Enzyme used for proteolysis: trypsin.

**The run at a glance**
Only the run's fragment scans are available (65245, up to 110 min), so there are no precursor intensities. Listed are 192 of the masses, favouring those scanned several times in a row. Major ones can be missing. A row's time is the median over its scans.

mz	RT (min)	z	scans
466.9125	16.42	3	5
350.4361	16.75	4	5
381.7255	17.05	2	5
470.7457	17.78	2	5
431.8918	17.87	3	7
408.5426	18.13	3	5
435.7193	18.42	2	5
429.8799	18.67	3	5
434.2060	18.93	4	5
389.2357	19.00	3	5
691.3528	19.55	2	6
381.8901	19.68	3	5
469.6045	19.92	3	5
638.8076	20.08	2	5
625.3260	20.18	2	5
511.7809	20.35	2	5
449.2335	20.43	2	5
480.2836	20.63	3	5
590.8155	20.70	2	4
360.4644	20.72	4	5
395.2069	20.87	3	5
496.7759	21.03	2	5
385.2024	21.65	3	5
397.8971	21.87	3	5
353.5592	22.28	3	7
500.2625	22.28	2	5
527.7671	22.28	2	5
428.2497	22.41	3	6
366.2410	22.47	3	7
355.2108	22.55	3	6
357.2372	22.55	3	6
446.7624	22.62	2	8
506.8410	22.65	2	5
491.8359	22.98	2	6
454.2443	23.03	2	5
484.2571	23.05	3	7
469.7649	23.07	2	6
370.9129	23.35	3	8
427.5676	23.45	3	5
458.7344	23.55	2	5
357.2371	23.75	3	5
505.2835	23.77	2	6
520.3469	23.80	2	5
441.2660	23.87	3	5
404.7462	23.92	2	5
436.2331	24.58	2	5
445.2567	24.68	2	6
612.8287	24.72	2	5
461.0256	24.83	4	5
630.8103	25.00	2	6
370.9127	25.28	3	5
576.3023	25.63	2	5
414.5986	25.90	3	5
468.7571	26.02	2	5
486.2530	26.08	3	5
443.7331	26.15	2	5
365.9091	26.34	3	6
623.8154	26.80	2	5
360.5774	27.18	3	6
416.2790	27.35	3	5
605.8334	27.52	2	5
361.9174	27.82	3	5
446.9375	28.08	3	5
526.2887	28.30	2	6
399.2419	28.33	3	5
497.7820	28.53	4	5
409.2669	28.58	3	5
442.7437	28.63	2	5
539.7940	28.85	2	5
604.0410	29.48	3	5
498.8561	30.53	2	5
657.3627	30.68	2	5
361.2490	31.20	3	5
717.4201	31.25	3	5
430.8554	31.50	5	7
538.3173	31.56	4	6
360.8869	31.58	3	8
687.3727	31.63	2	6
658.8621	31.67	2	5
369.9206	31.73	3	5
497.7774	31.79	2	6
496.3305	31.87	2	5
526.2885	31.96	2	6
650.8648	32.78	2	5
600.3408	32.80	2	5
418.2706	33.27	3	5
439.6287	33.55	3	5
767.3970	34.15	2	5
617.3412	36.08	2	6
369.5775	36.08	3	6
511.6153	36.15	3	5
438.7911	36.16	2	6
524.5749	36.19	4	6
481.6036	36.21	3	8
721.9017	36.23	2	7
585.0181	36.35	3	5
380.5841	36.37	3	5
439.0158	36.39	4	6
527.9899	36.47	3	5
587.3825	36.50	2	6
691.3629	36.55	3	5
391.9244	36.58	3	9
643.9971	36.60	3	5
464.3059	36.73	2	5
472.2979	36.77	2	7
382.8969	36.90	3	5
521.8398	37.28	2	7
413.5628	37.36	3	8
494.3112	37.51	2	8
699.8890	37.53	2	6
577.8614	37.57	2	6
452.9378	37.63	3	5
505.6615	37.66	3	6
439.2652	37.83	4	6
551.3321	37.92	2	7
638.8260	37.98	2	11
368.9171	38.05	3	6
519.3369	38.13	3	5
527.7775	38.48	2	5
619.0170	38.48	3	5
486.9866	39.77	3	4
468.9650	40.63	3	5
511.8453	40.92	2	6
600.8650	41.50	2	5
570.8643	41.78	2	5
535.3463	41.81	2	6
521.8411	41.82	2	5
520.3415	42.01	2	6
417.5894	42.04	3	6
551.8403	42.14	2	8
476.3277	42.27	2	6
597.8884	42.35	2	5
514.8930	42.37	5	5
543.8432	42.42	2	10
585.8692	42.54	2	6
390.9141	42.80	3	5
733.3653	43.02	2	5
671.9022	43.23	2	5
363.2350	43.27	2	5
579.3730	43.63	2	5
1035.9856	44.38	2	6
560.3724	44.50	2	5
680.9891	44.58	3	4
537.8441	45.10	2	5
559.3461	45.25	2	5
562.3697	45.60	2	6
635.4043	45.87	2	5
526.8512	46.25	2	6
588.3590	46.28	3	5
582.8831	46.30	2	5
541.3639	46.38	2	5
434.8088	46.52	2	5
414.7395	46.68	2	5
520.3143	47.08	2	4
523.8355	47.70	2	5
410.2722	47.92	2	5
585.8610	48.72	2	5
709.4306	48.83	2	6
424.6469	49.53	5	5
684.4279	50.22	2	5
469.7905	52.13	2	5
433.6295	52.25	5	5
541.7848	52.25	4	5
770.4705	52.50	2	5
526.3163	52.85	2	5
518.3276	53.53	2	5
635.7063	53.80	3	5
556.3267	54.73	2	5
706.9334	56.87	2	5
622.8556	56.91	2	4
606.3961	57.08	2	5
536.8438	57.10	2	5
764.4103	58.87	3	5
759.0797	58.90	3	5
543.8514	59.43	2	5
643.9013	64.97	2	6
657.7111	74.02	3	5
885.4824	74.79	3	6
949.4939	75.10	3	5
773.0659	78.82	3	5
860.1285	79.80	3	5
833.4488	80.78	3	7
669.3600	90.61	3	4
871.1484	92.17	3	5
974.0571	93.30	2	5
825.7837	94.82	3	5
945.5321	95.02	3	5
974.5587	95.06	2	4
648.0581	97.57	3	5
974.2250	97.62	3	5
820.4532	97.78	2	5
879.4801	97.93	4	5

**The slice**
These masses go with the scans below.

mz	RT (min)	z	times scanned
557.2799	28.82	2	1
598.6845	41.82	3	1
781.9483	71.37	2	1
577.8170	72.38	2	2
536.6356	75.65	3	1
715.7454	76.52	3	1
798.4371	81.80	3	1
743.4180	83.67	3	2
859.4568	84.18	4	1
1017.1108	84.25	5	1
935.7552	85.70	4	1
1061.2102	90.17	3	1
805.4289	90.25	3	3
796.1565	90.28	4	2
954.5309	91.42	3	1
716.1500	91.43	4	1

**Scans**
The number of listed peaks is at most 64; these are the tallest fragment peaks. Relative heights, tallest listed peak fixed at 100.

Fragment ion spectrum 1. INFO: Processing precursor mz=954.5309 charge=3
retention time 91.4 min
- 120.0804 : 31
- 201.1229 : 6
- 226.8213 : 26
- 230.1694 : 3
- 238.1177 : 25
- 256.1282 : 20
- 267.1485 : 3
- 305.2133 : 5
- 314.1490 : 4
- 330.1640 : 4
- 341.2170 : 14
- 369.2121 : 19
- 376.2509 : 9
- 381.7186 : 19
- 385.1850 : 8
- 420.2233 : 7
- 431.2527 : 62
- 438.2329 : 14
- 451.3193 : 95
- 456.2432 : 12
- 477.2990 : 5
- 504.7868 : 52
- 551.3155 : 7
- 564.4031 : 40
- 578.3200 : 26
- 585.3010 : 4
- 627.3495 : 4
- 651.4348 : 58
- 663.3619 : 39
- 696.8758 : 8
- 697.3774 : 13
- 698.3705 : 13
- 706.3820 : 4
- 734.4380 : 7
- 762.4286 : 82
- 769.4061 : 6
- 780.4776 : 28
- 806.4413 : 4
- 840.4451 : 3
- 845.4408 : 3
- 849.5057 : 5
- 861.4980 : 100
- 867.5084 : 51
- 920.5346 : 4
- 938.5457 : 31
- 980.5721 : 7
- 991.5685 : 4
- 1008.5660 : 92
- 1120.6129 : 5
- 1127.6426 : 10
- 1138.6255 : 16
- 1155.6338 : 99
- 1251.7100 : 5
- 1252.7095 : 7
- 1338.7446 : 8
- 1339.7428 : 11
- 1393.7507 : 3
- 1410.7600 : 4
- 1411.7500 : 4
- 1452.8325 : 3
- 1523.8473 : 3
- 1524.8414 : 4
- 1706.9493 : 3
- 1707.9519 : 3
What it could be:
1. (+304.21)-ATGEVVFFPSAISLEAASESLK(+304.21) | confident, 99%
Peak labels: 120.0804 (imm. F); 201.1229 (internal IS); 238.1177 (internal PSA-H2O); 256.1282 (internal PSA); 305.2133 (cleaved tag); 330.1640 (internal SLE); 369.2121 (internal PSAI); 376.2509 (b1); 451.3193 (y1); 456.2432 (internal PSAIS); 477.2990 (b2); 564.4031 (y2); 651.4348 (y3); 663.3619 (b4); 734.4380 (a5); 762.4286 (b5); 780.4776 (y4); 849.5057 (y5-H2O); 861.4980 (b6); 867.5084 (y5); 920.5346 (y6-H2O); 938.5457 (y6); 980.5721 (a7); 991.5685 (y7-H2O); 1008.5660 (b7); 1120.6129 (y8-H2O); 1127.6426 (a8); 1138.6255 (y8); 1155.6338 (b8); 1251.7100 (y9); 1252.7095 (y9 iso1); 1338.7446 (y10); 1339.7428 (y10 iso1); 1410.7600 (b11); 1523.8473 (b12); 1524.8414 (b12 iso1); 1706.9493 (y14); 1707.9519 (y14 iso1)

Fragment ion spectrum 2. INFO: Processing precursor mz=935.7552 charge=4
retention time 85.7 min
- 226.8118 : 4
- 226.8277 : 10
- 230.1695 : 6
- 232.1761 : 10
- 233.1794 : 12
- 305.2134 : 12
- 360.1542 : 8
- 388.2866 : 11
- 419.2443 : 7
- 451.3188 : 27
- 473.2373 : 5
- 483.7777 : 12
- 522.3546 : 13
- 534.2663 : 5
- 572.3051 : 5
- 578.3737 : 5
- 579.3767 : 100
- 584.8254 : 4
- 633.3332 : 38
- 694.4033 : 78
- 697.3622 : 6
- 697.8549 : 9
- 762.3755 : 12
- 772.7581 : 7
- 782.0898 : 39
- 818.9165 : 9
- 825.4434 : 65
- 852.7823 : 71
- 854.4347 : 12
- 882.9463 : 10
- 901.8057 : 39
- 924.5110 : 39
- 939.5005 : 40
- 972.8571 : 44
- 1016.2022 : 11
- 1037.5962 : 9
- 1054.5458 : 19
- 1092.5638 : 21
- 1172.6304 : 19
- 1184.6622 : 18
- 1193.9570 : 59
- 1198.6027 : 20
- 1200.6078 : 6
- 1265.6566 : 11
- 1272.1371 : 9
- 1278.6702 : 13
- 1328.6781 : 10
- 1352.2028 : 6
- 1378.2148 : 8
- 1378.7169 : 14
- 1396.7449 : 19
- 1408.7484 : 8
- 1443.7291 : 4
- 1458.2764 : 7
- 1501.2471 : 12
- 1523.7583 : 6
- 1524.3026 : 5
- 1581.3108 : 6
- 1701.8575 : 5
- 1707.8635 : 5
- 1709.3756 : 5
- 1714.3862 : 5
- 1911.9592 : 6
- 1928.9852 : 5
What it could be:
1. (+304.21)-NMFIRPSDEELAGFK(+304.21)PDFIVMN(+0.98)GAK(+304.21) | confident, 99%
Peak labels: 305.2134 (cleaved tag); 360.1542 (internal PDF); 451.3188 (y1); 473.2373 (internal PDFI); 483.7777 (b5²⁺); 522.3546 (y2); 572.3051 (internal PDFIV); 579.3767 (y3); 633.3332 (b8²⁺); 694.4033 (y4); 697.3622 (b3); 697.8549 (b9²⁺); 762.3755 (b10²⁺); 782.0898 (b15³⁺); 818.9165 (b11²⁺); 825.4434 (y5); 852.7823 (b17³⁺); 854.4347 (b12²⁺); 882.9463 (b13²⁺); 901.8057 (b18³⁺); 924.5110 (y6); 939.5005 (b19³⁺); 1016.2022 (b21³⁺); 1037.5962 (y7); 1054.5458 (b22³⁺); 1172.6304 (b15²⁺); 1184.6622 (y8); 1265.6566 (b8); 1278.6702 (b17²⁺); 1352.2028 (b18²⁺); 1396.7449 (y10); 1408.7484 (b19²⁺); 1458.2764 (b20²⁺); 1581.3108 (b22²⁺); 1707.8635 (b12); 1911.9592 (b14)

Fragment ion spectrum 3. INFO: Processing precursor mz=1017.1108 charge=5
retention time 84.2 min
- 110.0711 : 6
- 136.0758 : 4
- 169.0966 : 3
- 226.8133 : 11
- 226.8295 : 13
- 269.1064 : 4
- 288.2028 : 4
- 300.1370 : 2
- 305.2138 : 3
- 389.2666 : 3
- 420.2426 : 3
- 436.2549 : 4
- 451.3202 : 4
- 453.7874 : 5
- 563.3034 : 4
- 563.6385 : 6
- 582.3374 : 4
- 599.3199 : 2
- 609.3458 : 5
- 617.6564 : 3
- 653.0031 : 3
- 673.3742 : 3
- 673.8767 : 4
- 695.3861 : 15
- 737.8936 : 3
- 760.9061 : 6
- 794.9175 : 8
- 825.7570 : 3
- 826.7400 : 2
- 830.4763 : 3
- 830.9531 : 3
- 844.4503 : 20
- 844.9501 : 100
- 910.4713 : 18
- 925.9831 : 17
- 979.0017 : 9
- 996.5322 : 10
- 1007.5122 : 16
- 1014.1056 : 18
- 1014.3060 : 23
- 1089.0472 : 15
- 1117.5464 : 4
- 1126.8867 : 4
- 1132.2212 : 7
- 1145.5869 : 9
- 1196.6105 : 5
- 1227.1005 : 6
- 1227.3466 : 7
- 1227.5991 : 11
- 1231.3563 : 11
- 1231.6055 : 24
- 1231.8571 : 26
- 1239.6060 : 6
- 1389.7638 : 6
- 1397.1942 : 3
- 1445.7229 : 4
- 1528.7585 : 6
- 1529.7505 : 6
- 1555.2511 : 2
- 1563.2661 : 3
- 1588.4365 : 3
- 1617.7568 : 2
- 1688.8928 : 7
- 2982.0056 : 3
What it could be:
1. (+304.21)-MYGEK(+304.21)QENVYYYITTLNENYHMPAMPEGAEEGIRK(+304.21) | confident, 99%
Peak labels: 110.0711 (imm. H); 136.0758 (imm. Y); 169.0966 (internal PA); 269.1064 (internal HM); 300.1370 (internal MPA); 305.2138 (cleaved tag); 389.2666 (y4²⁺); 436.2549 (b1); 451.3202 (y1); 453.7874 (y5²⁺); 563.6385 (y13³⁺); 582.3374 (y8²⁺); 599.3199 (b2); 609.3458 (b5²⁺); 653.0031 (y15³⁺); 673.3742 (b6²⁺); 673.8767 (b6²⁺ iso1); 695.3861 (y10²⁺); 737.8936 (b7²⁺); 760.9061 (y11²⁺); 794.9175 (b8²⁺); 844.4503 (b9²⁺); 844.9501 (y13²⁺); 910.4713 (y14²⁺); 925.9831 (b10²⁺); 979.0017 (y15²⁺); 1007.5122 (b11²⁺); 1089.0472 (b12²⁺); 1117.5464 (y17²⁺); 1132.2212 (y26³⁺); 1145.5869 (b13²⁺); 1231.6055 (b25³⁺); 1389.7638 (y10); 1563.2661 (b20²⁺); 1688.8928 (y13)

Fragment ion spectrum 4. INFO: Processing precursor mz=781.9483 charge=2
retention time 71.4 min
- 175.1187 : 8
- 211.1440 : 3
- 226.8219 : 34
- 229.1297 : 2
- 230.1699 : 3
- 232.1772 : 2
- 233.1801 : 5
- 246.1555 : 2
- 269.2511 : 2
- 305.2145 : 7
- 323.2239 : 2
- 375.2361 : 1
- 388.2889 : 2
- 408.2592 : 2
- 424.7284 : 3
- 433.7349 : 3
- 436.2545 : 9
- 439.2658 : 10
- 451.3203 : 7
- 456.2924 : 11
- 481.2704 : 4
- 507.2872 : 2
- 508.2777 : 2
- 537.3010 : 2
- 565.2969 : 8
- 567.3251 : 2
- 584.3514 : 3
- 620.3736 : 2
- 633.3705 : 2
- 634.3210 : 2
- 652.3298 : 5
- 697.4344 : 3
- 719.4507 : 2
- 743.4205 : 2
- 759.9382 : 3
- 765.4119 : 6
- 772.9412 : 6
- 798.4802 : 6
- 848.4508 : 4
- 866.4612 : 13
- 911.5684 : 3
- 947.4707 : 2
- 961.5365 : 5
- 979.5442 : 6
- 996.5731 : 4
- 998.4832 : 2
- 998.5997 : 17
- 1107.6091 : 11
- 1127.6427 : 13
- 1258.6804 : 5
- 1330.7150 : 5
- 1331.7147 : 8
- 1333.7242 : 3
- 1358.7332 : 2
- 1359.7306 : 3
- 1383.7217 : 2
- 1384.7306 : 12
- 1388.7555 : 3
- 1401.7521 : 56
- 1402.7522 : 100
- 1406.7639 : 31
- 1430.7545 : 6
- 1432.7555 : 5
What it could be:
1. (+304.21)-MESLTLQPIAR | confident, 99%
Peak labels: 175.1187 (y1); 229.1297 (y2-NH3); 246.1555 (y2); 305.2145 (cleaved tag); 408.2592 (a1); 436.2545 (b1); 439.2658 (y4-NH3); 456.2924 (y4); 537.3010 (a2); 565.2969 (b2); 567.3251 (y5-NH3); 584.3514 (y5); 634.3210 (b3-H2O); 652.3298 (b3); 697.4344 (y6); 765.4119 (b4); 772.9412 (precursor-H2O²⁺); 798.4802 (y7); 848.4508 (b5-H2O); 866.4612 (b5); 911.5684 (y8); 961.5365 (b6-H2O); 979.5442 (b6); 998.5997 (y9); 1107.6091 (b7); 1127.6427 (y10)

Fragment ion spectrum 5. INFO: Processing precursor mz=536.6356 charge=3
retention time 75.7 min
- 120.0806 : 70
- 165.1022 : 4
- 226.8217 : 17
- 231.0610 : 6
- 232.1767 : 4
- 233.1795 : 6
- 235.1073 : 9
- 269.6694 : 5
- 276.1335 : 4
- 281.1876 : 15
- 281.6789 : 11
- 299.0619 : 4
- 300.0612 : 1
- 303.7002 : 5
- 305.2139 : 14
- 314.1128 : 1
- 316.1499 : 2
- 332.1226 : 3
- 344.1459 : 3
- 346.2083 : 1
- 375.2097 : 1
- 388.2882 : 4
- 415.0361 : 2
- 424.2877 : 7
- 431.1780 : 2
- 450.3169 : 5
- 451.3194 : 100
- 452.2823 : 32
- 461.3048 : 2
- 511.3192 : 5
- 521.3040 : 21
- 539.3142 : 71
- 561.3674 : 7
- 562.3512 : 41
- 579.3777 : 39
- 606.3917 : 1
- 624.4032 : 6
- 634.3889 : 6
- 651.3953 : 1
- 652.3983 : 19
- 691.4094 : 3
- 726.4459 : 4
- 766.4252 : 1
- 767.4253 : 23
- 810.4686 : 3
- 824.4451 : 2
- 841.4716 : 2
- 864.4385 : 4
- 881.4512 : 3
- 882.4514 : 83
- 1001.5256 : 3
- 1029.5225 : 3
What it could be:
1. (+304.21)-FSIDDFQK(+304.21) | confident, 99%
Peak labels: 120.0806 (imm. F); 231.0610 (internal DD); 276.1335 (internal FQ); 281.6789 (y2-NH3²⁺); 305.2139 (cleaved tag); 316.1499 (internal SID); 344.1459 (internal IDD); 424.2877 (a1); 431.1780 (internal SIDD); 451.3194 (y1); 452.2823 (b1); 511.3192 (a2); 521.3040 (b2-H2O); 539.3142 (b2); 561.3674 (y2-H2O); 562.3512 (y2-NH3); 579.3777 (y2); 624.4032 (a3); 634.3889 (b3-H2O); 652.3983 (b3); 726.4459 (y3); 767.4253 (b4); 824.4451 (y4-NH3); 841.4716 (y4); 864.4385 (b5-H2O); 882.4514 (b5); 1001.5256 (a6); 1029.5225 (b6)

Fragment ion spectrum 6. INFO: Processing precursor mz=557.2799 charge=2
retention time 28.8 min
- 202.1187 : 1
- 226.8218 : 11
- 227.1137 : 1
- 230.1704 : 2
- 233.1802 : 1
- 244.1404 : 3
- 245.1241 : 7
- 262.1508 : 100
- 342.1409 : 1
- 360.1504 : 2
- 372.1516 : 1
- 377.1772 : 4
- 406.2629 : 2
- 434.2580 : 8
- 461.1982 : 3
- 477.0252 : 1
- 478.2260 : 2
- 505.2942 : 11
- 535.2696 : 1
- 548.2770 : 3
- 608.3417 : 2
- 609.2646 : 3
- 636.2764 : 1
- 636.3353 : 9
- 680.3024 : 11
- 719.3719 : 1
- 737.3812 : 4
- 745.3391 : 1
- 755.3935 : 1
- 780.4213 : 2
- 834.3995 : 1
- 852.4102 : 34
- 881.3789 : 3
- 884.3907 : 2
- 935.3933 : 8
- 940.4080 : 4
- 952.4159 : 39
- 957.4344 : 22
What it could be:
1. (+304.21)-EAMTDSR | confident, 99%
Peak labels: 244.1404 (y2-H2O); 245.1241 (y2-NH3); 262.1508 (y2); 360.1504 (y3-NH3); 377.1772 (y3); 406.2629 (a1); 434.2580 (b1); 461.1982 (y4-NH3); 478.2260 (y4); 505.2942 (b2); 548.2770 (precursor-H2O²⁺); 608.3417 (a3); 609.2646 (y5); 636.3353 (b3); 680.3024 (y6); 719.3719 (b4-H2O); 737.3812 (b4); 834.3995 (b5-H2O); 852.4102 (b5)

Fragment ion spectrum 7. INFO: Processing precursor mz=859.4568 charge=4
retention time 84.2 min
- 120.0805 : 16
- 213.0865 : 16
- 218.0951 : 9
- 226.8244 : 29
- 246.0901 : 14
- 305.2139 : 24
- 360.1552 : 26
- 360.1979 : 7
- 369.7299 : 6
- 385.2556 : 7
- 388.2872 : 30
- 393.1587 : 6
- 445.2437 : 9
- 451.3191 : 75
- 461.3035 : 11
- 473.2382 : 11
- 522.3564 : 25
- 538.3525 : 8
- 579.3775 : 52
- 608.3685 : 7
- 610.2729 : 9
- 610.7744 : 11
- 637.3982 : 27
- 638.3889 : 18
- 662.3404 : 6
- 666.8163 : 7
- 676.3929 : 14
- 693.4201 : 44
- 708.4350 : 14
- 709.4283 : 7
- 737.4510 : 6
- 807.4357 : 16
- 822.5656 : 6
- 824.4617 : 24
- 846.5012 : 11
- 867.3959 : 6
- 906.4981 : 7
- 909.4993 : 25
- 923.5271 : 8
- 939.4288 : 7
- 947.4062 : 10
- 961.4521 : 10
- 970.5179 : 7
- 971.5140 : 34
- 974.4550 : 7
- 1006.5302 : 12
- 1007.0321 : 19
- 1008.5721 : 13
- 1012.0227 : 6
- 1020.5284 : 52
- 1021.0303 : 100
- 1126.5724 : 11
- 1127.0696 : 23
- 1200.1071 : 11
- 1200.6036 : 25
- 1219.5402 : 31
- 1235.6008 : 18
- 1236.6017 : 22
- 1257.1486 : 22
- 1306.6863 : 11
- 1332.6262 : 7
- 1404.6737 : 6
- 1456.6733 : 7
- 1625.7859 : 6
Against scan 2, the neutral mass is about 305.19 Da lighter. Recurring here: that scan's y1, y2 and y3.
What it could be:
1. NMFIRPSDEELAGFK(+304.21)PDFIVMNGAK(+304.21) | confident, 99%
Peak labels: 120.0805 (imm. F); 213.0865 (internal PD); 218.0951 (a2); 246.0901 (b2); 305.2139 (cleaved tag); 360.1552 (internal PDF); 393.1587 (b3); 451.3191 (y1); 473.2382 (internal PDFI); 522.3564 (y2); 579.3775 (y3); 610.2729 (b10²⁺); 610.7744 (b10²⁺ iso1); 637.3982 (internal GFK(+304.21)); 662.3404 (b5); 666.8163 (b11²⁺); 676.3929 (y4-NH3); 693.4201 (y4); 708.4350 (internal AGFK(+304.21)); 807.4357 (y5-NH3); 824.4617 (y5); 906.4981 (y6-NH3); 923.5271 (y6); 961.4521 (b8); 1012.0227 (b15-NH3²⁺); 1020.5284 (b15²⁺); 1021.0303 (b15²⁺ iso1); 1126.5724 (b17²⁺); 1127.0696 (b17²⁺ iso1); 1200.1071 (b18²⁺); 1200.6036 (b18²⁺ iso1); 1219.5402 (b10); 1332.6262 (b11)

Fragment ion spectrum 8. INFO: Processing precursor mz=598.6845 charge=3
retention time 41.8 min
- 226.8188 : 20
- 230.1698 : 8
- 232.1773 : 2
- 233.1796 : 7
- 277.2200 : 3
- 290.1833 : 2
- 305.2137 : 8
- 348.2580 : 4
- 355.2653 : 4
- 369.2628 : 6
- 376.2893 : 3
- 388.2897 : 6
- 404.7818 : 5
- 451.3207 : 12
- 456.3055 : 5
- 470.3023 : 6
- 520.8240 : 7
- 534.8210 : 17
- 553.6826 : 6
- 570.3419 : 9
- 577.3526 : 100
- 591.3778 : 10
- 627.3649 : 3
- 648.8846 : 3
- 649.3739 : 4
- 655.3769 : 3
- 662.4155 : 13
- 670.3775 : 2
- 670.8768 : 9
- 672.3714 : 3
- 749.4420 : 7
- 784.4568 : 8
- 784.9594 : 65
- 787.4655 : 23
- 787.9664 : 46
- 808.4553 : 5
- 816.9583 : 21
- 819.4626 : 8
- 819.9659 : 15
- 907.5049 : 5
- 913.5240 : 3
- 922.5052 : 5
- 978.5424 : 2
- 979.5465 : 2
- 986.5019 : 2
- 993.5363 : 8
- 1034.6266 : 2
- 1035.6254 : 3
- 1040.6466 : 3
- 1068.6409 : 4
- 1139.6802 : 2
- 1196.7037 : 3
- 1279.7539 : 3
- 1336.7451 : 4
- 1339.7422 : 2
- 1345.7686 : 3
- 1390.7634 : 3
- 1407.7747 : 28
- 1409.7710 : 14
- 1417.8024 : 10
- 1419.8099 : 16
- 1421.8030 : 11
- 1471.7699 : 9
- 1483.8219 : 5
What it could be:
1. (+304.21)-K(+304.21)AMEAGM(+15.99)K(+304.21) | probable, 90%
Peak labels: 305.2137 (cleaved tag); 369.2628 (b1²⁺); 404.7818 (b2²⁺); 451.3207 (y1); 470.3023 (b3²⁺); 534.8210 (b4²⁺); 570.3419 (b5²⁺); 577.3526 (precursor-CH4SO³⁺); 591.3778 (y3-CH4SO); 655.3769 (y3); 662.4155 (y4-CH4SO); 672.3714 (b7²⁺); 922.5052 (y6-CH4SO); 986.5019 (y6); 993.5363 (y7-CH4SO); 1040.6466 (a4); 1068.6409 (b4); 1139.6802 (b5); 1196.7037 (b6)

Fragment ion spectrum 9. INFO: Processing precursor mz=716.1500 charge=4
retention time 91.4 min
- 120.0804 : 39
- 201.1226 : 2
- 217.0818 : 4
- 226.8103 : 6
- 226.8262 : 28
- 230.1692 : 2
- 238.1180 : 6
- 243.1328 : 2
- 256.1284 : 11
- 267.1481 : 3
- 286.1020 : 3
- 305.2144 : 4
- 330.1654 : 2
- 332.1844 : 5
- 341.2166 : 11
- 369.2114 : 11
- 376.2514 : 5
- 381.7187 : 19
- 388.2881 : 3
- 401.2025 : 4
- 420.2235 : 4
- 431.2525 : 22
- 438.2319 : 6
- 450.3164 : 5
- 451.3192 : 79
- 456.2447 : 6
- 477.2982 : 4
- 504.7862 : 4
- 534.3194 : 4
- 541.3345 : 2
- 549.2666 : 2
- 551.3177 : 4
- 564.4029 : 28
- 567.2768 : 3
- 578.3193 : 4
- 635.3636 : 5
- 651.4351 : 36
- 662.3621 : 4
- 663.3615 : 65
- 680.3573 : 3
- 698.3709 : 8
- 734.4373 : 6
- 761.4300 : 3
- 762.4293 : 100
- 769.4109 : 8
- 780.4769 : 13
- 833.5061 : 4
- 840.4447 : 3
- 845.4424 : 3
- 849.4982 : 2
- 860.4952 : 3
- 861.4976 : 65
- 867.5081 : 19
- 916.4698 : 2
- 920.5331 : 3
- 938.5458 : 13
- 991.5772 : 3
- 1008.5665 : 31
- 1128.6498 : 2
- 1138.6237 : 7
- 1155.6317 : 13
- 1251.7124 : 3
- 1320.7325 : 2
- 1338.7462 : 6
The same neutral mass as scan 1, at another charge and at about the same time. Recurring here: that scan's y2, y3, y4, y5, y6, y8, y9 and y10.
What it could be:
1. (+304.21)-ATGEVVFFPSAISLEAASESLK(+304.21) | confident, 99%
Peak labels: 120.0804 (imm. F); 201.1226 (internal IS); 217.0818 (internal SE); 238.1180 (internal PSA-H2O); 243.1328 (internal LE); 256.1284 (internal PSA); 305.2144 (cleaved tag); 330.1654 (internal SLE); 369.2114 (internal PSAI); 376.2514 (b1); 401.2025 (internal SLEA); 451.3192 (y1); 456.2447 (internal PSAIS); 477.2982 (b2); 534.3194 (b3); 564.4029 (y2); 635.3636 (a4); 651.4351 (y3); 663.3615 (b4); 734.4373 (a5); 762.4293 (b5); 780.4769 (y4); 833.5061 (a6); 849.4982 (y5-H2O); 861.4976 (b6); 867.5081 (y5); 920.5331 (y6-H2O); 938.5458 (y6); 991.5772 (y7-H2O); 1008.5665 (b7); 1138.6237 (y8); 1155.6317 (b8); 1251.7124 (y9); 1320.7325 (y10-H2O); 1338.7462 (y10)

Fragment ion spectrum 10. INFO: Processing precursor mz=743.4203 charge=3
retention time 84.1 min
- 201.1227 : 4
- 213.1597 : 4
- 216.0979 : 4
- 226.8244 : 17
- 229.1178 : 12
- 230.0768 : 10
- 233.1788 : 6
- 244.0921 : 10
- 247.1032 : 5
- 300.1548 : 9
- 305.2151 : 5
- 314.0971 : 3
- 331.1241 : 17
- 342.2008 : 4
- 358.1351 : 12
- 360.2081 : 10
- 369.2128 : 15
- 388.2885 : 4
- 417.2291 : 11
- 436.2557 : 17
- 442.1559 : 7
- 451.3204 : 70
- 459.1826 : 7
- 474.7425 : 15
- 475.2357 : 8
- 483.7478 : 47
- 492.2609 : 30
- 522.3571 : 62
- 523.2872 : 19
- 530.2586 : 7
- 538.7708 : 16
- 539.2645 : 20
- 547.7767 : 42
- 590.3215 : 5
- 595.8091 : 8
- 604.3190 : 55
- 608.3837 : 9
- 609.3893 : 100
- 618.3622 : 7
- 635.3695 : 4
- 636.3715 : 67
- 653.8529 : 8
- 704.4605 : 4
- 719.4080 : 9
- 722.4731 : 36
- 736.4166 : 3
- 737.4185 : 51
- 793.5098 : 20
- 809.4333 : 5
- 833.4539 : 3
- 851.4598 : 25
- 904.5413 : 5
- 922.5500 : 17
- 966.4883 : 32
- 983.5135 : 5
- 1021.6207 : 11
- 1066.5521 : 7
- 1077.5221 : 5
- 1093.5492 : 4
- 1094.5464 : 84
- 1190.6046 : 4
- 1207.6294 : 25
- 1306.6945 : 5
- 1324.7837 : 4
What it could be:
1. (+304.21)-MSLTNDQIVEALSAK(+304.21) | confident, 99%
Peak labels: 201.1227 (internal SL); 213.1597 (internal IV); 216.0979 (internal TN); 229.1178 (internal VE); 230.0768 (internal ND); 244.0921 (internal DQ); 300.1548 (internal VEA); 305.2151 (cleaved tag); 331.1241 (internal TND); 342.2008 (internal IVE); 358.1351 (internal NDQ); 436.2557 (b1); 451.3204 (y1); 459.1826 (internal TNDQ); 522.3571 (y2); 523.2872 (b2); 609.3893 (y3); 618.3622 (b3-H2O); 636.3715 (b3); 704.4605 (y4-H2O); 719.4080 (b4-H2O); 722.4731 (y4); 737.4185 (b4); 793.5098 (y5); 833.4539 (b5-H2O); 851.4598 (b5); 904.5413 (y6-H2O); 922.5500 (y6); 966.4883 (b6); 1021.6207 (y7); 1066.5521 (a7); 1077.5221 (b7-NH3); 1094.5464 (b7); 1190.6046 (b8-NH3); 1207.6294 (b8); 1306.6945 (b9)

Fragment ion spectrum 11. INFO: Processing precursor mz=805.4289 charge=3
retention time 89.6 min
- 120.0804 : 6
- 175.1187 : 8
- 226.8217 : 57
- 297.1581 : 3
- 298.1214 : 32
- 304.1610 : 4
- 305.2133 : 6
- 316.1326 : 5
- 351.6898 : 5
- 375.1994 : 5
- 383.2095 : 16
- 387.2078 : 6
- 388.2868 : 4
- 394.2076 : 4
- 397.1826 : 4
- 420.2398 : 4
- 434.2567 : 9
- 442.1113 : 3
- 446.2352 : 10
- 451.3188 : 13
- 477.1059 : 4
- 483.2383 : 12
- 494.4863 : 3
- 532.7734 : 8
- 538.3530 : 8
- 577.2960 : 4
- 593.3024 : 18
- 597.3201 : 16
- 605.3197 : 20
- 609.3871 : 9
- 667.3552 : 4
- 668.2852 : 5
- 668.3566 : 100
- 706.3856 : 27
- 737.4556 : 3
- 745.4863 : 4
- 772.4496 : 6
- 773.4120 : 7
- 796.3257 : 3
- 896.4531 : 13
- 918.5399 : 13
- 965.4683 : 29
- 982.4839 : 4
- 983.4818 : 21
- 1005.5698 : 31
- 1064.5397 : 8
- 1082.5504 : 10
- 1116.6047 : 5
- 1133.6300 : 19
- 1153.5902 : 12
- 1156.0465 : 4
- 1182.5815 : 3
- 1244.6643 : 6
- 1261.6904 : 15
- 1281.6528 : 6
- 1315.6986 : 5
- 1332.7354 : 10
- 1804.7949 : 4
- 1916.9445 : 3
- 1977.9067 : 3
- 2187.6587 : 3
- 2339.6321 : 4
What it could be:
1. (+304.21)-Q(+0.98)YAPMSVAQQSLVLFAAER | confident, 99%
Peak labels: 120.0804 (imm. F); 175.1187 (y1); 297.1581 (y5²⁺); 298.1214 (internal PMS-H2O); 304.1610 (y2); 305.2133 (cleaved tag); 316.1326 (internal PMS); 375.1994 (y3); 434.2567 (b1); 446.2352 (y4); 593.3024 (y5); 597.3201 (b2); 668.3566 (b3); 706.3856 (y6); 896.4531 (b5); 918.5399 (y8); 965.4683 (b6-H2O); 983.4818 (b6); 1005.5698 (y9); 1064.5397 (b7-H2O); 1082.5504 (b7); 1116.6047 (y10-NH3); 1133.6300 (y10); 1153.5902 (b8); 1244.6643 (y11-NH3); 1261.6904 (y11); 1281.6528 (b9); 1315.6986 (y12-NH3); 1332.7354 (y12)

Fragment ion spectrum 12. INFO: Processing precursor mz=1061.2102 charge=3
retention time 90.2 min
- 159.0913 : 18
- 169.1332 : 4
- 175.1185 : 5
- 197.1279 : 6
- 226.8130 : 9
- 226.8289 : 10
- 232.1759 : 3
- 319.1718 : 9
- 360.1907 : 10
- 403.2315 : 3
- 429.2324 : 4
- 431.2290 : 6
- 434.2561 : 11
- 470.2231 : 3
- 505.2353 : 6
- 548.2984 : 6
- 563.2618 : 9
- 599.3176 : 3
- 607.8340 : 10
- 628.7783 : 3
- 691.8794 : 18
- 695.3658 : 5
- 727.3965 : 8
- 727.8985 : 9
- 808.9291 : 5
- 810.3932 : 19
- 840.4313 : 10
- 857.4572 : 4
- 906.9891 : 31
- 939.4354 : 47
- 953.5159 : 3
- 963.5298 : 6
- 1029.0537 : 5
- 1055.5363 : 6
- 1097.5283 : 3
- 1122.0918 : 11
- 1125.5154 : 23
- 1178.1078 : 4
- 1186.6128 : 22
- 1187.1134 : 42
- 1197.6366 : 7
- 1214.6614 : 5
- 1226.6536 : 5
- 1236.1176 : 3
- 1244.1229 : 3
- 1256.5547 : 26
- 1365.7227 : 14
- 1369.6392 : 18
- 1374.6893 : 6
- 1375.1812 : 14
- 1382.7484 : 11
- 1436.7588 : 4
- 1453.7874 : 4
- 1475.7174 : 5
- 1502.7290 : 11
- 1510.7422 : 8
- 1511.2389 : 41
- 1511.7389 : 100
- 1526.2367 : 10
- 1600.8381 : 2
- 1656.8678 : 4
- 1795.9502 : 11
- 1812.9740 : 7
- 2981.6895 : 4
What it could be:
1. (+304.21)-ENFDEWMIPVYAPAPFIPVRGEGSR | confident, 99%
Peak labels: 159.0913 (imm. W); 169.1332 (internal PV-CO); 175.1185 (y1); 197.1279 (internal PV); 319.1718 (y3); 360.1907 (internal PVY); 429.2324 (y8²⁺); 431.2290 (internal PVYA); 434.2561 (b1); 505.2353 (y5); 548.2984 (b2); 599.3176 (y11-NH3²⁺); 607.8340 (y11²⁺); 691.8794 (y13²⁺); 695.3658 (b3); 727.3965 (y14²⁺); 727.8985 (y14²⁺ iso1); 808.9291 (y15²⁺); 810.3932 (b4); 840.4313 (y8-NH3); 857.4572 (y8); 906.9891 (y17²⁺); 939.4354 (b5); 953.5159 (y9-NH3); 963.5298 (y18²⁺); 1029.0537 (y19²⁺); 1055.5363 (precursor-NH3³⁺); 1122.0918 (y20²⁺); 1125.5154 (b6); 1178.1078 (y21-NH3²⁺); 1186.6128 (y21²⁺); 1187.1134 (y21²⁺ iso1); 1197.6366 (y11-NH3); 1214.6614 (y11); 1244.1229 (y22²⁺); 1256.5547 (b7); 1365.7227 (y13-NH3); 1369.6392 (b8); 1374.6893 (y24²⁺); 1375.1812 (y24²⁺ iso1); 1382.7484 (y13); 1436.7588 (y14-NH3); 1453.7874 (y14); 1795.9502 (y17-NH3); 1812.9740 (y17)

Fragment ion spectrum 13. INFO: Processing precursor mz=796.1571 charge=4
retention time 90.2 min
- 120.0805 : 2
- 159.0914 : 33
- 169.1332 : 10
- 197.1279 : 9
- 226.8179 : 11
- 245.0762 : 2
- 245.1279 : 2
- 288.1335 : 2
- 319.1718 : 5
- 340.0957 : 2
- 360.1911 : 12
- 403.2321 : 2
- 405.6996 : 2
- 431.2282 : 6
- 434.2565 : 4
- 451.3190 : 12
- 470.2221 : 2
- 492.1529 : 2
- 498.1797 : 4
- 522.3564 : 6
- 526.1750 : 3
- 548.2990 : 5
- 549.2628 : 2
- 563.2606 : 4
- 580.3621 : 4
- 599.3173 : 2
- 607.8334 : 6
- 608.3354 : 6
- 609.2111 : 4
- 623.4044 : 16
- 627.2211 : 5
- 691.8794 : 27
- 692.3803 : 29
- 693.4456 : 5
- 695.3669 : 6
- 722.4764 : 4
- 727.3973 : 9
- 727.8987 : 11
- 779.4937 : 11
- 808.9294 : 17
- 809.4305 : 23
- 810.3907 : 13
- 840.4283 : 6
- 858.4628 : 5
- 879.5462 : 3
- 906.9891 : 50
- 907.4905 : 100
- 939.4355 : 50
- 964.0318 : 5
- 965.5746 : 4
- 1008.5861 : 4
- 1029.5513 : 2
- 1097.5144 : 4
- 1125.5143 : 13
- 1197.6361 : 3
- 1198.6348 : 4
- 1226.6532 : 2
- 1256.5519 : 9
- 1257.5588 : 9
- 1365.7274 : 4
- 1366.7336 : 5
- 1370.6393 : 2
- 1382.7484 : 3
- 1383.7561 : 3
Same neutral mass as scan 12, in a different charge state and at about the same time. Shared peaks include scan 12's b7, y3, y11²⁺, y13, y13²⁺, y14²⁺, y15²⁺ and y17²⁺.
What it could be:
1. (+304.21)-ENFDEWMIPVYAPAPFIPVRGEGSR | confident, 99%
Peak labels: 120.0805 (imm. F); 159.0914 (imm. W); 169.1332 (internal PV-CO); 197.1279 (internal PV); 245.0762 (internal DE); 245.1279 (internal PF); 319.1718 (y3); 360.1911 (internal PVY); 431.2282 (internal PVYA); 434.2565 (b1); 548.2990 (b2); 599.3173 (y11-NH3²⁺); 607.8334 (y11²⁺); 608.3354 (y11²⁺ iso1); 691.8794 (y13²⁺); 692.3803 (y13²⁺ iso1); 695.3669 (b3); 727.3973 (y14²⁺); 727.8987 (y14²⁺ iso1); 808.9294 (y15²⁺); 809.4305 (y15²⁺ iso1); 810.3907 (b4); 840.4283 (y8-NH3); 858.4628 (y16²⁺); 906.9891 (y17²⁺); 907.4905 (y17²⁺ iso1); 939.4355 (b5); 1097.5144 (a6); 1125.5143 (b6); 1197.6361 (y11-NH3); 1198.6348 (y11-NH3 iso1); 1256.5519 (b7); 1257.5588 (b7 iso1); 1365.7274 (y13-NH3); 1366.7336 (y13-NH3 iso1); 1382.7484 (y13); 1383.7561 (y13 iso1)

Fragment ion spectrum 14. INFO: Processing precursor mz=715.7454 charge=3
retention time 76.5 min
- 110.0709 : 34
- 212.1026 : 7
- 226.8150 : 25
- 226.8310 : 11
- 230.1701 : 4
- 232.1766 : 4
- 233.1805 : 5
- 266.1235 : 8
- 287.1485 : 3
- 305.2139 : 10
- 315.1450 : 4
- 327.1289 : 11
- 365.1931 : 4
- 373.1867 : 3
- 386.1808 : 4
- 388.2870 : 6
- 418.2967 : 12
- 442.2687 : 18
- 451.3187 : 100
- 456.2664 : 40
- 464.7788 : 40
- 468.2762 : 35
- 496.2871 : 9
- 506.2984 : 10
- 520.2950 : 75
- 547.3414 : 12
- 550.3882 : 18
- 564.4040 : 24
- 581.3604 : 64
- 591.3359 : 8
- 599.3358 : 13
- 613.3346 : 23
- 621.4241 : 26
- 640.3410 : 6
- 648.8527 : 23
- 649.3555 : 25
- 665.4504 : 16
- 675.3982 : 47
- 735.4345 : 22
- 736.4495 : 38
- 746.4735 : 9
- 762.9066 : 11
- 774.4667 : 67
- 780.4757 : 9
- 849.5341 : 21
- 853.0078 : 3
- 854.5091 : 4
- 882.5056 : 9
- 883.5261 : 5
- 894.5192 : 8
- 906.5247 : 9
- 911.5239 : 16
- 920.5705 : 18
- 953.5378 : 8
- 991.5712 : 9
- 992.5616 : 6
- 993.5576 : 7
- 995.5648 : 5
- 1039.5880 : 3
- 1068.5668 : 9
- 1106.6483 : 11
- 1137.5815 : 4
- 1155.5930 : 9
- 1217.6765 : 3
What it could be:
1. (+304.21)-LEQVHQWAIDAVK(+304.21) | confident, 99%
Peak labels: 110.0709 (imm. H); 266.1235 (internal HQ); 287.1485 (internal QW-CO); 305.2139 (cleaved tag); 315.1450 (internal QW); 365.1931 (internal QVH); 386.1808 (internal QWA); 418.2967 (b1); 451.3187 (y1); 456.2664 (b5²⁺); 520.2950 (b6²⁺); 547.3414 (b2); 550.3882 (y2); 613.3346 (b7²⁺); 621.4241 (y3); 640.3410 (b8-NH3²⁺); 648.8527 (b8²⁺); 649.3555 (b8²⁺ iso1); 675.3982 (b3); 736.4495 (y4); 746.4735 (a4); 762.9066 (b10²⁺); 774.4667 (b4); 849.5341 (y5); 883.5261 (a5); 911.5239 (b5); 920.5705 (y6); 1039.5880 (b6); 1106.6483 (y7); 1217.6765 (y8-NH3)
Apparently also in the isolation window: (+304.21)-YIPGFADSPNDTIK(+304.21) (3+), giving 564.4040 (y2); 581.3604 (b2); 665.4504 (y3); 735.4345 (b4); 780.4757 (y4); 882.5056 (b5); 894.5192 (y5); 953.5378 (b6); 991.5712 (y6); 1068.5668 (b7); 1155.5930 (b8)

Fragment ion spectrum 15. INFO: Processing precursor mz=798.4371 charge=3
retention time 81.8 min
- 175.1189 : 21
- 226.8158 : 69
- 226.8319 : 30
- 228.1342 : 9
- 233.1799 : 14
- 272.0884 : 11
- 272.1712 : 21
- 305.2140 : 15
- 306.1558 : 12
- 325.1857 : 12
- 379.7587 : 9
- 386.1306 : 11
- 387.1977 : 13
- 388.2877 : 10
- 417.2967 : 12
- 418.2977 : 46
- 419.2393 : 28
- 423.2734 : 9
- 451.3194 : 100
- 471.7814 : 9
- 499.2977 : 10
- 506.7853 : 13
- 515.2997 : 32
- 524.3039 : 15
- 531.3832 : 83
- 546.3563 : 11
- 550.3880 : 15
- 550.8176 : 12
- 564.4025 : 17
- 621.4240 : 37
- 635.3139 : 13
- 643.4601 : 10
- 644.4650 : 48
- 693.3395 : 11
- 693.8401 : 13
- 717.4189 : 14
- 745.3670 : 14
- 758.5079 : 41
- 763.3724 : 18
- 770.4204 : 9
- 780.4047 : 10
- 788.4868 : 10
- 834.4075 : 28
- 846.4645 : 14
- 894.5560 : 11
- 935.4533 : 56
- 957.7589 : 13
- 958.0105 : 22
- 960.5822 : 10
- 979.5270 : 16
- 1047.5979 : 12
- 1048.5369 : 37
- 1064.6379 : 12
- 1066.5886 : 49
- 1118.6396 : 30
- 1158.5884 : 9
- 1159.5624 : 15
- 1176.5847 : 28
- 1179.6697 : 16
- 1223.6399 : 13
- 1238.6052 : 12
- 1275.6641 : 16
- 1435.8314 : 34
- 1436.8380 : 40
What it could be:
1. (+304.21)-ILINSDSAVQLTAQESFPR | confident, 99%
Peak labels: 175.1189 (y1); 228.1342 (internal IN); 272.1712 (y2); 305.2140 (cleaved tag); 418.2977 (b1); 419.2393 (y3); 531.3832 (b2); 635.3139 (y5); 644.4650 (b3); 745.3670 (y6-H2O); 758.5079 (b4); 763.3724 (y6); 834.4075 (y7); 935.4533 (y8); 1047.5979 (b7); 1048.5369 (y9); 1118.6396 (b8); 1158.5884 (y10-H2O); 1159.5624 (y10-NH3); 1275.6641 (y11)

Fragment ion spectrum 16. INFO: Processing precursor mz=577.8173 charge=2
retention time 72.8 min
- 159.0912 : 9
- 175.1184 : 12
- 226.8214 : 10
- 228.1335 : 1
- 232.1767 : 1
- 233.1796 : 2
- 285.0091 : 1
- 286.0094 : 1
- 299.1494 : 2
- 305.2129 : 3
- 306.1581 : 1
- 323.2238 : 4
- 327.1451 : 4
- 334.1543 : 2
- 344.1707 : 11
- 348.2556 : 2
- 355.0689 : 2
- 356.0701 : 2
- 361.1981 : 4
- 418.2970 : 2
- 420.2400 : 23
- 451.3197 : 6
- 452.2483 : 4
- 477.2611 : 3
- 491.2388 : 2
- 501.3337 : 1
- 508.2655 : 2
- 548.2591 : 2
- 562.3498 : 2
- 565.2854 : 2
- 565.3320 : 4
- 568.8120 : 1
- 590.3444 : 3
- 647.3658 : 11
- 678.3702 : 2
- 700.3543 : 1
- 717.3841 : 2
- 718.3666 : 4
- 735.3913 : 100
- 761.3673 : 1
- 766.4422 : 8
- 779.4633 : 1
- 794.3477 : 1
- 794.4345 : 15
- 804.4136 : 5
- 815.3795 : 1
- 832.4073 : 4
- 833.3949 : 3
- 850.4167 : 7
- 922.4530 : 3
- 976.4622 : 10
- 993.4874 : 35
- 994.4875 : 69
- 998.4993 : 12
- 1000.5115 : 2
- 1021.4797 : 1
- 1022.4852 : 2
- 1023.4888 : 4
What it could be:
1. (+304.21)-N(+0.98)GLGFWR | confident, 99%
Peak labels: 159.0912 (imm. W); 175.1184 (y1); 228.1335 (internal GLG); 305.2129 (cleaved tag); 306.1581 (internal FW-CO); 334.1543 (internal FW); 344.1707 (y2-NH3); 361.1981 (y2); 420.2400 (b1); 477.2611 (b2); 491.2388 (y3-NH3); 508.2655 (y3); 548.2591 (y4-NH3); 562.3498 (a3); 565.2854 (y4); 568.8120 (precursor-H2O²⁺); 590.3444 (b3); 647.3658 (b4); 678.3702 (y5); 718.3666 (y6-NH3); 735.3913 (y6); 766.4422 (a5); 794.4345 (b5)

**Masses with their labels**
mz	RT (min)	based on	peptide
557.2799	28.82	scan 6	(+304.21)-EAMTDSR
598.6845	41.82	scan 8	(+304.21)-K(+304.21)AMEAGM(+15.99)K(+304.21)
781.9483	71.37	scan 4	(+304.21)-MESLTLQPIAR
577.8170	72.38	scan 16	(+304.21)-N(+0.98)GLGFWR
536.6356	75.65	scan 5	(+304.21)-FSIDDFQK(+304.21)
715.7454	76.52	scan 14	(+304.21)-LEQVHQWAIDAVK(+304.21)
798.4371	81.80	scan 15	(+304.21)-ILINSDSAVQLTAQESFPR
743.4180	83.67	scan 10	(+304.21)-MSLTNDQIVEALSAK(+304.21)
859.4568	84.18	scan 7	NMFIRPSDEELAGFK(+304.21)PDFIVMNGAK(+304.21)
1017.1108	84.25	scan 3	(+304.21)-MYGEK(+304.21)QENVYYYITTLNENYHMPAMPEGAEEGIRK(+304.21)
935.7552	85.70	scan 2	(+304.21)-NMFIRPSDEELAGFK(+304.21)PDFIVMN(+0.98)GAK(+304.21)
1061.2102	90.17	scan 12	(+304.21)-ENFDEWMIPVYAPAPFIPVRGEGSR
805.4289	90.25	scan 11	(+304.21)-Q(+0.98)YAPMSVAQQSLVLFAAER
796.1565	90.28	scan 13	(+304.21)-ENFDEWMIPVYAPAPFIPVRGEGSR
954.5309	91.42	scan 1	(+304.21)-ATGEVVFFPSAISLEAASESLK(+304.21)
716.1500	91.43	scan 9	(+304.21)-ATGEVVFFPSAISLEAASESLK(+304.21)